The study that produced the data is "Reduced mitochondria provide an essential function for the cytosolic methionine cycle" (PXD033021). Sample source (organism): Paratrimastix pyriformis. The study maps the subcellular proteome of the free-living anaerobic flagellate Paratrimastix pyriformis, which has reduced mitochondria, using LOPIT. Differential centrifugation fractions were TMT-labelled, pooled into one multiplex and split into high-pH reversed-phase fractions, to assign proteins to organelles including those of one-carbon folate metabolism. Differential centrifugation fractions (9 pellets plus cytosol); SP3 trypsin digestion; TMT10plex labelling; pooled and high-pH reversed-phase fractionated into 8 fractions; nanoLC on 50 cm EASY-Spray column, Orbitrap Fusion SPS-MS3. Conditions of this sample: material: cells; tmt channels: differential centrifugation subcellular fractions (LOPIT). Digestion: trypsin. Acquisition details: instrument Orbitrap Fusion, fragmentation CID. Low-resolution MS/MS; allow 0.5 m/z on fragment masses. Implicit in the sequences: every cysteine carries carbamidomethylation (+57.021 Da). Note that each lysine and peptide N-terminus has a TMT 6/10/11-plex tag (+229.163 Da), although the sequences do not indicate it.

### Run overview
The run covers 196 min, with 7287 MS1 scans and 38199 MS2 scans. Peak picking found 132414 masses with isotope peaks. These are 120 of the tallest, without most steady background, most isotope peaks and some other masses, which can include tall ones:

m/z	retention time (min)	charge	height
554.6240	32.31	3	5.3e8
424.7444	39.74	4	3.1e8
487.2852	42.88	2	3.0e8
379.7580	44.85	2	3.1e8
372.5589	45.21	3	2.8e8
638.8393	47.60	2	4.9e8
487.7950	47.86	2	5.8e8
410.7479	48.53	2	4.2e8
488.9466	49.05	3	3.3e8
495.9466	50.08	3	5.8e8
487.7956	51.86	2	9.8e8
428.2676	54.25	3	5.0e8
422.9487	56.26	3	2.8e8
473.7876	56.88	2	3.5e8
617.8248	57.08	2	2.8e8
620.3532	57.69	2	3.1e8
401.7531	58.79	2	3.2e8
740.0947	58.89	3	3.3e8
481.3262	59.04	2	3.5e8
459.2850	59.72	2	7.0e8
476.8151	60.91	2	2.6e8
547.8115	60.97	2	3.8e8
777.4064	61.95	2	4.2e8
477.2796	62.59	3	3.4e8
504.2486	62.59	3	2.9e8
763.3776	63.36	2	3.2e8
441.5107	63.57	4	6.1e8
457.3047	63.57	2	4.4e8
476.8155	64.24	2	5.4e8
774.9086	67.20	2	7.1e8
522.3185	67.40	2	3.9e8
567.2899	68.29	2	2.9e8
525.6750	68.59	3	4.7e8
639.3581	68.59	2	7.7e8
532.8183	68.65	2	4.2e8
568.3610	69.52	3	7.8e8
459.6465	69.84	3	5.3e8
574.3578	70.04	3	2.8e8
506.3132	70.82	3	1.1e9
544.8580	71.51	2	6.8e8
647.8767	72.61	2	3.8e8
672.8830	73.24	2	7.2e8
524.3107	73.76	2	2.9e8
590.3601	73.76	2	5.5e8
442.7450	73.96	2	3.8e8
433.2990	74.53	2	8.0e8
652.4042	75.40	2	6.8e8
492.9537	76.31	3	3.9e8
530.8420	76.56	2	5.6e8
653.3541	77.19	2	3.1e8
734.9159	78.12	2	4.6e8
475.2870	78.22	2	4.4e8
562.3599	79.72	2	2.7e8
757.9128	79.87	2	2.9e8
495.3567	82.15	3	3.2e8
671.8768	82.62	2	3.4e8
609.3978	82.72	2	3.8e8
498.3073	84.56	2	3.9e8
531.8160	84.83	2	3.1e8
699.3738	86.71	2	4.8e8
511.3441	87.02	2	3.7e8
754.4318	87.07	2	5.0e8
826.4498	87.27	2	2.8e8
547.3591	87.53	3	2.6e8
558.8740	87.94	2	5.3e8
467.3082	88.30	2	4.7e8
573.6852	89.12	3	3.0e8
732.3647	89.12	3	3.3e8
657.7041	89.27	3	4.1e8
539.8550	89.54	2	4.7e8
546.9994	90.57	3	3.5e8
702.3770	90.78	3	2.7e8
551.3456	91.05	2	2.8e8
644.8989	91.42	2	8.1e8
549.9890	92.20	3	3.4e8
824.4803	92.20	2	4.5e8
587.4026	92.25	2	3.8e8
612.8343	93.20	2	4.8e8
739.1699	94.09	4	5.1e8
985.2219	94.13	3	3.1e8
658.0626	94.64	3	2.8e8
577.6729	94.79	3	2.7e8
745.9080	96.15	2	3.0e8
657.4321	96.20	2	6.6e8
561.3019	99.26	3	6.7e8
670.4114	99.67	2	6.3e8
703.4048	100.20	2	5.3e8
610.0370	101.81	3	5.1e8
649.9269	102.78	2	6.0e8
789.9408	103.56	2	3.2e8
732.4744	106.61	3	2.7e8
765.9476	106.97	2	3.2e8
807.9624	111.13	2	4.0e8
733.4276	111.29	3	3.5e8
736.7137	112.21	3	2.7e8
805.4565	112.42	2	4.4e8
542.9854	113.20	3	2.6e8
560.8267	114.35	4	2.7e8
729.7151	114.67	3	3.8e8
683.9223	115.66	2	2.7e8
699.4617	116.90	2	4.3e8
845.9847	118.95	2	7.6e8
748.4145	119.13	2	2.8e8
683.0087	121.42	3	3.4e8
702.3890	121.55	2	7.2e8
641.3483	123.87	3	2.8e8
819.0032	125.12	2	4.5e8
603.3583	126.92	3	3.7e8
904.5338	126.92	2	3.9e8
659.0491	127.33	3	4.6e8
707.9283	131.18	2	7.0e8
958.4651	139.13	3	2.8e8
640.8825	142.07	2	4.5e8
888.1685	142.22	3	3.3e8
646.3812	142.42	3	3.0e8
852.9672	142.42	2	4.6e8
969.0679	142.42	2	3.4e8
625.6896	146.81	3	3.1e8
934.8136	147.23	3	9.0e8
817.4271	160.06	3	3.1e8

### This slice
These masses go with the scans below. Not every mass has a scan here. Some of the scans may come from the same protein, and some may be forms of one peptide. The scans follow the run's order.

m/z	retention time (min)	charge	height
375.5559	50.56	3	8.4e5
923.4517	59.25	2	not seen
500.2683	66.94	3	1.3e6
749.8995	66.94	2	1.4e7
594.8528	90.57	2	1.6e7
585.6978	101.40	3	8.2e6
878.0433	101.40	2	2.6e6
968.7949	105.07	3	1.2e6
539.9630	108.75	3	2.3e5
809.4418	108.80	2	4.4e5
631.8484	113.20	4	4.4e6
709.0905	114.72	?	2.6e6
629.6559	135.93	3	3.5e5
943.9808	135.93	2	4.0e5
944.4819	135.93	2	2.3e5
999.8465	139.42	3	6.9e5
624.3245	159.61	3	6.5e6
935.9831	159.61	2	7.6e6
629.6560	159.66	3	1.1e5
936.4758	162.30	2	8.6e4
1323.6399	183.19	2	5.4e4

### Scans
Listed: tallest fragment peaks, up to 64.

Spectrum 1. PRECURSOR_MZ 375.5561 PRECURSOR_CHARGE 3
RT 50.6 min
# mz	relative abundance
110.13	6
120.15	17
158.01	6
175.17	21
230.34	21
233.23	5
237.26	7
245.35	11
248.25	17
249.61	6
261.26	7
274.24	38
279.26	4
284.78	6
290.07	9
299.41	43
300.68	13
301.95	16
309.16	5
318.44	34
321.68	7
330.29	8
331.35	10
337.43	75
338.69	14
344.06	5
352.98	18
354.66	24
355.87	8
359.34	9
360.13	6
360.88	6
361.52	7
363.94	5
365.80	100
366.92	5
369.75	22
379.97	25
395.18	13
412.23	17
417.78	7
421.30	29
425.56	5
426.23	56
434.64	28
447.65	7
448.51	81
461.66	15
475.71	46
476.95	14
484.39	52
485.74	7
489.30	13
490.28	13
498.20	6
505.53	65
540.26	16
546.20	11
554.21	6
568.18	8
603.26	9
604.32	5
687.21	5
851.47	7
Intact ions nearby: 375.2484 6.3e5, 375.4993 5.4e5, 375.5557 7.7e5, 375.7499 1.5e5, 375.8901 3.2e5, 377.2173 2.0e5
Plausible peptides:
1. RGNFFVR | 0.98
Protein: Transmembrane protein (PAPYR_4093, A0ABQ8UNV8)
Peak annotations:
426.23 b5 2+
475.71 b6 2+
274.24 y2
421.30 y3
369.75 parent-H2O 3+
175.17 y1
352.98 b4 2+
120.15 immonium F
540.26 b3-NH3
851.47 b5
284.78 y4 2+
279.26 b3 2+

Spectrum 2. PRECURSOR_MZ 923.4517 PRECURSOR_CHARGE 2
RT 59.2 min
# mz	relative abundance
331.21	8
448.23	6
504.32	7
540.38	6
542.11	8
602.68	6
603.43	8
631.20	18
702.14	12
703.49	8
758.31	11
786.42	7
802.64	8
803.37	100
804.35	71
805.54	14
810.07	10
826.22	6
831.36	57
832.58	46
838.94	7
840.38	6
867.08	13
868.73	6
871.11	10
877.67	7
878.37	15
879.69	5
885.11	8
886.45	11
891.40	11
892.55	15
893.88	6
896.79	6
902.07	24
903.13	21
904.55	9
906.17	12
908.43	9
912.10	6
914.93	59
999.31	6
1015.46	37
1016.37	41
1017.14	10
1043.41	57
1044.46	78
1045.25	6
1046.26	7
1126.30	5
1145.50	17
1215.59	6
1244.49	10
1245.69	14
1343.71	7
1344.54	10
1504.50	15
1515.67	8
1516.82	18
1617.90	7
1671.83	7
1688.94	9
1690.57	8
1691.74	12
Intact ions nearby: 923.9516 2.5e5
Plausible peptides:
1. LCQAEPDGGSPTSAAR | 0.90
Protein: F-box domain-containing protein (PAPYR_4712, A0ABQ8URP7)
Peak annotations:
803.37 y9
831.36 b5
1043.41 b7
1015.46 y11
631.20 b3
1244.49 b10
603.43 a3
1671.83 b15
786.42 y9-NH3
1215.59 y13
1126.30 y12-H2O

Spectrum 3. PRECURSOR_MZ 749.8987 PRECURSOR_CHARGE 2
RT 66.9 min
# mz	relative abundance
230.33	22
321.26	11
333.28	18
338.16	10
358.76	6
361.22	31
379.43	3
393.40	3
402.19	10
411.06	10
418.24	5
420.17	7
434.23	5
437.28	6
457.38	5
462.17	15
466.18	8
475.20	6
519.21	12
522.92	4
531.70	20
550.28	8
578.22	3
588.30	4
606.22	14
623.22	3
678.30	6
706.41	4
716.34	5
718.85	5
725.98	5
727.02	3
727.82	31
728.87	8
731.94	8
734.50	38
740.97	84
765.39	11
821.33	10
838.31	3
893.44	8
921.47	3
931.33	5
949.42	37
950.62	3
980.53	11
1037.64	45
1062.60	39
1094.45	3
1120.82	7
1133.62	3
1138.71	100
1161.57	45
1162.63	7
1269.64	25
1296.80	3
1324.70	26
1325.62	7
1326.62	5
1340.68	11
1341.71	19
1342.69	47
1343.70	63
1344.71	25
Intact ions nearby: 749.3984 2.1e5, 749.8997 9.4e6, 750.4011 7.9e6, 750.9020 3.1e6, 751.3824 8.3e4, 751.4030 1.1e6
Plausible peptides:
1. MTGSQSQLVYR | 0.99
Protein: UDP-glucuronic acid decarboxylase 1 (PAPYR_10609, A0ABQ8U5L2)
Peak annotations:
1138.71 y10
740.97 parent-H2O 2+
1037.64 y9
1161.57 b9
1062.60 b8
734.50 b5
949.42 b7
361.22 b1
1324.70 b10
333.28 a1
462.17 b2
606.22 b4
519.21 b3
765.39 y6
980.53 y8
321.26 y2-NH3
338.16 y2
821.33 b6
893.44 y7
550.28 y4
420.17 y3-NH3
1325.62 b10 iso1
1162.63 b9 iso1
437.28 y3
678.30 y5
434.23 a2
716.34 b5-H2O
931.33 b7-H2O
588.30 b4-H2O
706.41 a5
921.47 a7
578.22 a4
1133.62 a9

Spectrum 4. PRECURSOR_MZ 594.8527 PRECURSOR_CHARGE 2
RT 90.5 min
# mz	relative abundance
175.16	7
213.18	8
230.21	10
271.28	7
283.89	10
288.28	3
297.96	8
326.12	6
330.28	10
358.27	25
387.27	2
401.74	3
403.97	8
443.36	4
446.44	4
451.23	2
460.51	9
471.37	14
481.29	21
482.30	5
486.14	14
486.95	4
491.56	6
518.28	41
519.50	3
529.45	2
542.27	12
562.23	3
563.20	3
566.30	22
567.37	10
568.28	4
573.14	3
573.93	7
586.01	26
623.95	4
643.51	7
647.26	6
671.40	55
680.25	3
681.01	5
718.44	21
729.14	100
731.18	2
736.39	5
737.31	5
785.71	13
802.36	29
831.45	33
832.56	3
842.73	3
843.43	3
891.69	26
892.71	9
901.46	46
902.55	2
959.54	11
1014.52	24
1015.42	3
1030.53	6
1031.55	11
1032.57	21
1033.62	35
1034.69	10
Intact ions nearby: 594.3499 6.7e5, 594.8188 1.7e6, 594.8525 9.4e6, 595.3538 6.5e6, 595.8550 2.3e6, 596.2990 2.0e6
Plausible peptides:
1. QLAEMVIR | 0.99
Protein: UDP-glucuronic acid decarboxylase 1 (PAPYR_10609, A0ABQ8U5L2)
Peak annotations:
671.40 b4
901.46 b6
518.28 y4
831.45 y7
802.36 b5
586.01 parent-H2O 2+
358.27 b1
1014.52 b7
718.44 y6
471.37 b2
542.27 b3
330.28 a1
175.16 y1
647.26 y5
443.36 a2
1015.42 b7 iso1
288.28 y2
832.56 y7 iso1
387.27 y3
902.55 b6 iso1

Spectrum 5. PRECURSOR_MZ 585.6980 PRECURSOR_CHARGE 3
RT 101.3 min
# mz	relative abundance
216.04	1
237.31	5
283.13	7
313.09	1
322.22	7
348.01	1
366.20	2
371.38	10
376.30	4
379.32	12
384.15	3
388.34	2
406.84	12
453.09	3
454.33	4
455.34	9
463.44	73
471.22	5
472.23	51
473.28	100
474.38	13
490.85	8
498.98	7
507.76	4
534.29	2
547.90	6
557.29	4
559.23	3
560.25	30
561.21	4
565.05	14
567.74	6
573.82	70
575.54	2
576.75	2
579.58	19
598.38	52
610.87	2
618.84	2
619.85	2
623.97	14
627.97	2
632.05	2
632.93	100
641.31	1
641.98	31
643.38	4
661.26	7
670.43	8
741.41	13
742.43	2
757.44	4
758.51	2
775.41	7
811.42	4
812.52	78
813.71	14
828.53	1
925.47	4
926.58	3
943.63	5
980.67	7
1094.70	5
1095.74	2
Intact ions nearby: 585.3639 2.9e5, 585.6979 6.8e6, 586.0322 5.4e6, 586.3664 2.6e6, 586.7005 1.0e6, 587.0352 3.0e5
Plausible peptides:
1. TLLLAAPANTSPK | 0.99
Protein: Cation Diffusion Facilitator (PAPYR_6479, A0ABQ8UFA7)
Peak annotations:
632.93 b11-H2O 2+
473.28 y2
812.52 b6
463.44 y7-H2O 2+
598.38 b10 2+
472.23 y7 2+
641.98 b11 2+
560.25 y3
579.58 parent-H2O 3+
813.71 b6 iso1
741.41 b5
474.38 y2 iso1
406.84 b6 2+
371.38 b5 2+
455.34 b7 2+ or y2-H2O
670.43 b4
490.85 b8 2+
661.26 y4
980.67 b8
775.41 y5
547.90 b9 2+
1094.70 b9
561.21 y3 iso1
757.44 y5-H2O
925.47 y7-H2O
507.76 y8 2+
557.29 b3
643.38 y4-H2O
376.30 y1
926.58 y7-H2O iso1
534.29 y9-H2O 2+
758.51 y5-H2O iso1
388.34 y5 2+
742.43 b5 iso1
1095.74 b9 iso1

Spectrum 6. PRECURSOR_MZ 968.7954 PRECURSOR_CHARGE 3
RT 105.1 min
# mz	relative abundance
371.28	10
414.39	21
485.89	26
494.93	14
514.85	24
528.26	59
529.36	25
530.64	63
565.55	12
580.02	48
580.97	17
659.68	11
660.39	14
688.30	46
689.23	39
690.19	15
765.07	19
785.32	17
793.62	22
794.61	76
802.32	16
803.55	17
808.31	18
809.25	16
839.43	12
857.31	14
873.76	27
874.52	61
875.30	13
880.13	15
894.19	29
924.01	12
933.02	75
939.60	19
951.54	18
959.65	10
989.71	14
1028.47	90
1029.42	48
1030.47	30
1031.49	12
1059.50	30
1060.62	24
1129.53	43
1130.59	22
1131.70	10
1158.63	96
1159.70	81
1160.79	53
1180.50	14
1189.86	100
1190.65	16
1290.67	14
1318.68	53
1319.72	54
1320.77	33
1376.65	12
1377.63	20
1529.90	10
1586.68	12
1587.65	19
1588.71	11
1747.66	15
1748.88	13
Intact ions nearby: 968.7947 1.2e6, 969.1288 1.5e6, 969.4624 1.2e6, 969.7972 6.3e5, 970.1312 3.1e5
Plausible peptides:
1. ALPSASTMAVCPLSCTPENCPQQR | 0.90
Protein: Cation Diffusion Facilitator (PAPYR_6479, A0ABQ8UFA7)
Peak annotations:
1158.63 b10
1028.47 y8
1159.70 b10 iso1
528.26 y4
1319.72 b11 iso1
1318.68 b11
1029.42 y8 iso1
580.02 b10 2+
688.30 y5
1129.53 y9
1059.50 b9
873.76 y14 2+
529.36 y4 iso1
514.85 y8 2+
1060.62 b9 iso1
1130.59 y9 iso1
414.39 b2
765.07 b13 2+
808.31 b14 2+
802.32 y6
1290.67 a11
494.93 b8 2+
1376.65 y11
1586.68 y13
839.43 b7-H2O

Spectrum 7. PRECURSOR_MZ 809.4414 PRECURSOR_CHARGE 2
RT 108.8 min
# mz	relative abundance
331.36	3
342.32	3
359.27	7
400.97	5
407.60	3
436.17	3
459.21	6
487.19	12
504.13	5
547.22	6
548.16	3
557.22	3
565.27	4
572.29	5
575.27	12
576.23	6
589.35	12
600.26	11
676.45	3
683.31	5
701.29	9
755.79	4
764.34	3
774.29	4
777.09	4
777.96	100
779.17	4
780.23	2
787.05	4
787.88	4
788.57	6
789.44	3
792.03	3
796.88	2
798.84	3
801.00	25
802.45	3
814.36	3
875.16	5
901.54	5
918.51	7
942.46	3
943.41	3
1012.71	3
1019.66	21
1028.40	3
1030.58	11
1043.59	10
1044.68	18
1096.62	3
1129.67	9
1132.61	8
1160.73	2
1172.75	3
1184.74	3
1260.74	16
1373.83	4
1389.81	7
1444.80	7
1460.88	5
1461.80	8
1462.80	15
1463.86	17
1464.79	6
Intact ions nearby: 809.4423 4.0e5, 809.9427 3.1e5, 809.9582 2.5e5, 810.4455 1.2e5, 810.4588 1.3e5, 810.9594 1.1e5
Plausible peptides:
1. GCGAPAGAALGAIFR | 0.90
Protein: F-box domain-containing protein (PAPYR_4712, A0ABQ8URP7)
Peak annotations:
487.19 b3-NH3
575.27 b4
1043.59 y11
547.22 a4
576.23 b4 iso1
504.13 b3
557.22 b4-H2O
676.45 y6
1096.62 y12-H2O
942.46 b9

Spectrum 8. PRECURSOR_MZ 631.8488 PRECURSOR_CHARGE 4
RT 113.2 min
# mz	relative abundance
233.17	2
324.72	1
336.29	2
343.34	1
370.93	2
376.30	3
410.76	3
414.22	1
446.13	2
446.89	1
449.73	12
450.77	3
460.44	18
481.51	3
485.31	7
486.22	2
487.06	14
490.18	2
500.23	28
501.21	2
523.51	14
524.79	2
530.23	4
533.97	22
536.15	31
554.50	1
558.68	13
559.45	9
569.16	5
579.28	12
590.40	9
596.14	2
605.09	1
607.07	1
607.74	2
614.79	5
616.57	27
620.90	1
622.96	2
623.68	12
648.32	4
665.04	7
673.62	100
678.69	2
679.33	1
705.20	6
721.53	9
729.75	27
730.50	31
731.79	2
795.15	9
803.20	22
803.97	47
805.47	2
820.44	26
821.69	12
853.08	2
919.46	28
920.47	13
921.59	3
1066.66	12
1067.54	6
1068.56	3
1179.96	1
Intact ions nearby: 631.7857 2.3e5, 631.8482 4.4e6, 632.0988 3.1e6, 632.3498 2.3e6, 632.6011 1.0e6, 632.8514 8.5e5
Plausible peptides: unknown

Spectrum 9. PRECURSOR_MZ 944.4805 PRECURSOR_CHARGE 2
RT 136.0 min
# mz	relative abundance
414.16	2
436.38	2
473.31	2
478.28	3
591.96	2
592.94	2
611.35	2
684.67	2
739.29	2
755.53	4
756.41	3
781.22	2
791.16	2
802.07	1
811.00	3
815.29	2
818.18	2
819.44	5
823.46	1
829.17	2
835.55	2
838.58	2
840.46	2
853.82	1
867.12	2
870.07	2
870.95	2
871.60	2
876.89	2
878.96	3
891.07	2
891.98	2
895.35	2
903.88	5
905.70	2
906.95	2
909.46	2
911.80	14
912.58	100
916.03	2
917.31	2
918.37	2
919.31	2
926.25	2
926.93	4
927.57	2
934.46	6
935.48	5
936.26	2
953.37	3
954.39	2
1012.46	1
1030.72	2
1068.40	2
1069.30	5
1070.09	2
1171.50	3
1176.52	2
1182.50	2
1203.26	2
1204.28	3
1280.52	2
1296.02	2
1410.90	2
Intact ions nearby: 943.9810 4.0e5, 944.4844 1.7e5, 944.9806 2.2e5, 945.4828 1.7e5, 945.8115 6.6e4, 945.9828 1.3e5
Plausible peptides:
1. SFQFVDDLVEGM(ox)VR selected as M+1 | 0.65
2. something else | 0.35
Protein: UDP-glucuronic acid decarboxylase 1 (PAPYR_10609, A0ABQ8U5L2), if the peptide is right
Peak annotations:
934.46 y8
819.44 y7
953.37 b6
478.28 y4
1068.40 b7
838.58 b5

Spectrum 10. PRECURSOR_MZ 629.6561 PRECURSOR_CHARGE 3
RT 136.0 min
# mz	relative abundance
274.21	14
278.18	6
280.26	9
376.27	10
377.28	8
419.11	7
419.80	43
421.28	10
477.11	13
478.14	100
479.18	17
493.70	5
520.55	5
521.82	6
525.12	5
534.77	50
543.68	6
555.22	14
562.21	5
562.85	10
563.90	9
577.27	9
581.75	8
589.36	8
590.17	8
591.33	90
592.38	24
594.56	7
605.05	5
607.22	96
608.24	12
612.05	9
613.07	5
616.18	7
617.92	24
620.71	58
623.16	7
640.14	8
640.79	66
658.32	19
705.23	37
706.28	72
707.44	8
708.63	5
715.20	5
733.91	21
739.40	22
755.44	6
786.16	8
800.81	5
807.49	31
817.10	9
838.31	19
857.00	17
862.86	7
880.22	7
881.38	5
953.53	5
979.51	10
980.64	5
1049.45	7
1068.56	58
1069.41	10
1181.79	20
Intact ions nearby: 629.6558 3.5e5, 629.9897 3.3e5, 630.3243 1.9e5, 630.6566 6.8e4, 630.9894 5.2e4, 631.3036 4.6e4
Plausible peptides:
1. SFQFVDDLVEGM(ox)VR | 0.99
Protein: UDP-glucuronic acid decarboxylase 1 (PAPYR_10609, A0ABQ8U5L2)
Peak annotations:
478.14 y4
607.22 y5
591.33 b8 2+
706.28 y6
640.79 b9 2+
1068.56 b7
534.77 b7 2+
419.80 b5 2+
705.23 b10 2+
807.49 b12 2+
739.40 b4
733.91 b11 2+
1181.79 b8
838.31 b5
857.00 b13 2+
479.18 y4 iso1
274.21 y2
608.24 y5 iso1
421.28 y3
1069.41 b7 iso1
589.36 y5-H2O
786.16 y13 2+
707.44 y6 iso1
1049.45 y9
953.53 b6

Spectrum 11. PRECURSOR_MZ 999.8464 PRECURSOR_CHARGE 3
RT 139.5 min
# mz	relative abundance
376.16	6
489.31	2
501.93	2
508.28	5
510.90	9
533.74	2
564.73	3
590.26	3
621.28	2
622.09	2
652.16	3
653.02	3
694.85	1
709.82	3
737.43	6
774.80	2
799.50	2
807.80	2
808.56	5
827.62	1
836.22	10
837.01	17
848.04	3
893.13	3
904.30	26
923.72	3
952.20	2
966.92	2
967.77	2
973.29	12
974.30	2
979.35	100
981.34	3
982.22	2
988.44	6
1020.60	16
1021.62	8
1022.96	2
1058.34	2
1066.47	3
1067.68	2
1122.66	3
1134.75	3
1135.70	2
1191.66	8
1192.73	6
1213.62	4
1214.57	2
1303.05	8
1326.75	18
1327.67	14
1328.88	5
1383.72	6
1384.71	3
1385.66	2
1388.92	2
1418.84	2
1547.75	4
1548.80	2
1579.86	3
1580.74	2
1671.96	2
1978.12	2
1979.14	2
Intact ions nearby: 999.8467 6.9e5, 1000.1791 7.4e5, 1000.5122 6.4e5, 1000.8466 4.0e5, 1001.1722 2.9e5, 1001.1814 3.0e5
Plausible peptides:
1. MM(ox)NNTNDFIGPVNLGNPGEFTIK | 0.65
2. M(ox)MNNTNDFIGPVNLGNPGEFTIK | 0.30
The peaks do not settle the modification site.
Protein: UDP-glucuronic acid decarboxylase 1 (PAPYR_10609, A0ABQ8U5L2)
Peak annotations, taking the likeliest candidate:
904.30 b14 2+
1326.75 b9
1020.60 y7
1327.67 b9 iso1
836.22 y14 2+
510.90 y7 2+
1303.05 b22-H2O 2+ or b22-NH3 2+
1021.62 y7 iso1
1191.66 y9
737.43 y4
376.16 y1
1383.72 b10
1192.73 y9 iso1
508.28 b2
1213.62 b8
893.13 y15 2+
1066.47 b7
590.26 y3
1134.75 y8
1579.86 b12
1384.71 b10 iso1
709.82 y11 2+
966.92 y16 2+
1214.57 b8 iso1
1418.84 y11
489.31 y2
1671.96 y14
1135.70 y8 iso1
1580.74 b12 iso1

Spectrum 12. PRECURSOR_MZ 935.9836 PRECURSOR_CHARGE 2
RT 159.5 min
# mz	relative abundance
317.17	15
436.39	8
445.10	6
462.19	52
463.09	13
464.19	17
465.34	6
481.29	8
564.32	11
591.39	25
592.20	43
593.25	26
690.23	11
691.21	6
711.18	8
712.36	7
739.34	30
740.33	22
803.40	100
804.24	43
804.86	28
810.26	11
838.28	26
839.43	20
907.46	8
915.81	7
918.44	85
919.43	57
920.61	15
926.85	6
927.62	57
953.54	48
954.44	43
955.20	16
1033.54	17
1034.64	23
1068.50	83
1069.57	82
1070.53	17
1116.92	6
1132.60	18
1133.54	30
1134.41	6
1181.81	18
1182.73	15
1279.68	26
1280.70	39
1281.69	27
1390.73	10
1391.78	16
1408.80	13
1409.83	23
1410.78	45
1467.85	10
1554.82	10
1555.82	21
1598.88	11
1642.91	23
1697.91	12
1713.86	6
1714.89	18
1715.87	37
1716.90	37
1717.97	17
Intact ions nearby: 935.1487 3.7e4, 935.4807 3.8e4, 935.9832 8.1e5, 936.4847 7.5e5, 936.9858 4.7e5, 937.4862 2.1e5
Against scan 10, the neutral mass is about 15.99 Da lighter. Shared peaks include that scan's b4, b5, b6, b7 and b8. Shifted by that mass: scan 10's y4 to 462.19, y5 to 591.39, y6 to 690.23, y9 to 1033.54.
Plausible peptides:
1. SFQFVDDLVEGMVR | 0.99
Protein: UDP-glucuronic acid decarboxylase 1 (PAPYR_10609, A0ABQ8U5L2)
Peak annotations:
803.40 y7
918.44 y8
1068.50 b7
919.43 y8 iso1
462.19 y4
953.54 b6
592.20 b3
804.24 y7 iso1
1280.70 b9
739.34 b4
1281.69 b9 iso1
838.28 b5
1279.68 y11
591.39 y5
1409.83 b10
1132.60 y10
1181.81 b8
464.19 b2
1033.54 y9
1391.78 b10-H2O
1182.73 b8 iso1
317.17 b1
463.09 y4 iso1
564.32 a3
690.23 y6
1390.73 y12-NH3
1554.82 y13
711.18 a4
436.39 a2
926.85 parent-H2O 2+
465.34 b2 iso1
445.10 y4-NH3
691.21 y6 iso1

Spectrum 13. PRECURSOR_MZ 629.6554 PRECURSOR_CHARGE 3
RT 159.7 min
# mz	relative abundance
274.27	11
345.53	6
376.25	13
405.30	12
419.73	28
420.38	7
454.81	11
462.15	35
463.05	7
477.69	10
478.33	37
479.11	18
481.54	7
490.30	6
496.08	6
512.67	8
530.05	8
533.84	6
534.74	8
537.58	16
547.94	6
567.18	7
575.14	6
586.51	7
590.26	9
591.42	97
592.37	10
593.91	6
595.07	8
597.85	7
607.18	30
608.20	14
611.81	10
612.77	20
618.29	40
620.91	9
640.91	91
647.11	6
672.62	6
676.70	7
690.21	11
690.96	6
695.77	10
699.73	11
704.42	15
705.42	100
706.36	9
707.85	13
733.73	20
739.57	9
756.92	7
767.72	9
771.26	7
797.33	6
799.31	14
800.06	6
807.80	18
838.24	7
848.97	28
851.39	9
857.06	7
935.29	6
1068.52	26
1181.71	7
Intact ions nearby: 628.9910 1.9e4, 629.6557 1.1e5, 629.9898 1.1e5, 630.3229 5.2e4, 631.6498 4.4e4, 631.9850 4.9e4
The same precursor as scan 10, but 24 min later. Shared peaks include scan 10's b9 2+, b10 2+, b11 2+, b12 2+, b13 2+, y2, y4 and y5.
Plausible peptides:
1. SFQFVDDLVEGM(ox)VR | 0.90
Protein: UDP-glucuronic acid decarboxylase 1 (PAPYR_10609, A0ABQ8U5L2)
Peak annotations:
705.42 b10 2+
591.42 b8 2+
640.91 b9 2+
478.33 y4
607.18 y5
1068.52 b7
733.73 b11 2+
807.80 b12 2+
608.20 y5 iso1
274.27 y2
739.57 b4
590.26 y5-NH3
534.74 b7 2+
1181.71 b8
857.06 b13 2+

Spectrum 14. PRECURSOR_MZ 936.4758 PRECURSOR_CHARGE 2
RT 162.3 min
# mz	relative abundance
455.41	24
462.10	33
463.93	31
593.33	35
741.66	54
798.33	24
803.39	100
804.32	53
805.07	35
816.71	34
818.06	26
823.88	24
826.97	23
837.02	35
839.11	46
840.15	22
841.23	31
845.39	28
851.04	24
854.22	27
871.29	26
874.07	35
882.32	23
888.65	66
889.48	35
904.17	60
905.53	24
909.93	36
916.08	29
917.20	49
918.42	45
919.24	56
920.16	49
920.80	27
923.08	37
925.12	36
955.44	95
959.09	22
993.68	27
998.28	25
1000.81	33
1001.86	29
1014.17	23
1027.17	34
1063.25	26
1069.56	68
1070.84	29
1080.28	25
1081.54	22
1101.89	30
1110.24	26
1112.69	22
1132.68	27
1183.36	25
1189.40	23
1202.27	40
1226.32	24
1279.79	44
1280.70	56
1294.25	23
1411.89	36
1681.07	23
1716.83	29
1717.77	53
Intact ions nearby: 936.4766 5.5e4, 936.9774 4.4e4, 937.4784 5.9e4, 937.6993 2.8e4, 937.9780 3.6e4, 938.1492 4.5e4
Relative to scan 12, the neutral mass is about 0.98 Da heavier. Recurring here: scan 12's y4, y7, y8, y10 and y11.
Plausible peptides:
1. SFQ(deam)FVDDLVEGMVR | 0.55
2. something else | 0.45
Protein: UDP-glucuronic acid decarboxylase 1 (PAPYR_10609, A0ABQ8U5L2), if the peptide is right
Peak annotations:
803.39 y7
1069.56 b7
804.32 y7 iso1
918.42 y8
1279.79 y11
593.33 b3
462.10 y4
1132.68 y10

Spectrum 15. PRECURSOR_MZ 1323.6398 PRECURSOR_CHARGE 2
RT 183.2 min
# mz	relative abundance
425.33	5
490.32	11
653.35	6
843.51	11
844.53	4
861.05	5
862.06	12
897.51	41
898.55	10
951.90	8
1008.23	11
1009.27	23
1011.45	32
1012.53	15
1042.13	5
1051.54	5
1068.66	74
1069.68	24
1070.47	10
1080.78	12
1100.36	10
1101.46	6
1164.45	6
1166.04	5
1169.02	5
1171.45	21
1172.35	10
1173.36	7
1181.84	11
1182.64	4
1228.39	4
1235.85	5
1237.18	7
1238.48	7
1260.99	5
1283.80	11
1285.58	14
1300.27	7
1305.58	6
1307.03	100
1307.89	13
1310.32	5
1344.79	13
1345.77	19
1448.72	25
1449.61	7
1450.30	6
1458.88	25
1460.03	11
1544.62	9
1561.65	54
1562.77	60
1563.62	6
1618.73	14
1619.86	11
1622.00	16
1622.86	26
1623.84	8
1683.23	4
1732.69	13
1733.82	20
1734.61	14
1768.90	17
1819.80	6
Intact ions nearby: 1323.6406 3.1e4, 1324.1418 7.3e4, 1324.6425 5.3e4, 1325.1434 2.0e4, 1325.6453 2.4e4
Plausible peptides: not identified

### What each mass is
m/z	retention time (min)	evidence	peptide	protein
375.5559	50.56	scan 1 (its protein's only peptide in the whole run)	RGNFFVR	Transmembrane protein (A0ABQ8UNV8) (rests on one peptide)
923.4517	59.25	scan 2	LCQAEPDGGSPTSAAR	F-box domain-containing protein (A0ABQ8URP7)
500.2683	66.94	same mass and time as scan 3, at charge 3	MTGSQSQLVYR	UDP-glucuronic acid decarboxylase 1 (A0ABQ8U5L2)
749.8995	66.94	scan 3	MTGSQSQLVYR	UDP-glucuronic acid decarboxylase 1 (A0ABQ8U5L2)
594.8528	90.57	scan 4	QLAEMVIR	UDP-glucuronic acid decarboxylase 1 (A0ABQ8U5L2)
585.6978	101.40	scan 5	TLLLAAPANTSPK	Cation Diffusion Facilitator (A0ABQ8UFA7)
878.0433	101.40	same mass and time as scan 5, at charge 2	TLLLAAPANTSPK	Cation Diffusion Facilitator (A0ABQ8UFA7)
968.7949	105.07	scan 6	ALPSASTMAVCPLSCTPENCPQQR	Cation Diffusion Facilitator (A0ABQ8UFA7)
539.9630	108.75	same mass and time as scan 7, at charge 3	GCGAPAGAALGAIFR	F-box domain-containing protein (A0ABQ8URP7)
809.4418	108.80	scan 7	GCGAPAGAALGAIFR	F-box domain-containing protein (A0ABQ8URP7)
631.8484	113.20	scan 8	no label	-
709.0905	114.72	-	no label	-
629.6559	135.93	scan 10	SFQFVDDLVEGM(ox)VR	UDP-glucuronic acid decarboxylase 1 (A0ABQ8U5L2)
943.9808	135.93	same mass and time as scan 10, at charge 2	SFQFVDDLVEGM(ox)VR	UDP-glucuronic acid decarboxylase 1 (A0ABQ8U5L2)
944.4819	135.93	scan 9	SFQFVDDLVEGM(ox)VR selected as M+1 (uncertain)	UDP-glucuronic acid decarboxylase 1 (A0ABQ8U5L2), if the peptide is right
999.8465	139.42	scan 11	MM(ox)NNTNDFIGPVNLGNPGEFTIK (site uncertain)	UDP-glucuronic acid decarboxylase 1 (A0ABQ8U5L2)
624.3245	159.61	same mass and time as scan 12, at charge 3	SFQFVDDLVEGMVR	UDP-glucuronic acid decarboxylase 1 (A0ABQ8U5L2)
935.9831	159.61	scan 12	SFQFVDDLVEGMVR	UDP-glucuronic acid decarboxylase 1 (A0ABQ8U5L2)
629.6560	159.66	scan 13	SFQFVDDLVEGM(ox)VR	UDP-glucuronic acid decarboxylase 1 (A0ABQ8U5L2)
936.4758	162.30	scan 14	SFQ(deam)FVDDLVEGMVR (uncertain)	UDP-glucuronic acid decarboxylase 1 (A0ABQ8U5L2), if the peptide is right
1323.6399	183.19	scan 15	no label	-

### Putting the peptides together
- Scans 2 and 7: 2 peptides of F-box domain-containing protein (PAPYR_4712, A0ABQ8URP7). These scans cover residues 1188-1202 and 1505-1520 of its 1995 residues.
- Scans 3, 4, 10, 11, 12 and 13: 4 peptides of UDP-glucuronic acid decarboxylase 1 (PAPYR_10609, A0ABQ8U5L2). These scans cover residues 223-278 of its 336 residues. Scans 9 and 14 may belong here too.
- Scans 5 and 6: 2 peptides of Cation Diffusion Facilitator (PAPYR_6479, A0ABQ8UFA7). These scans cover residues 313-325 and 397-420 of its 470 residues.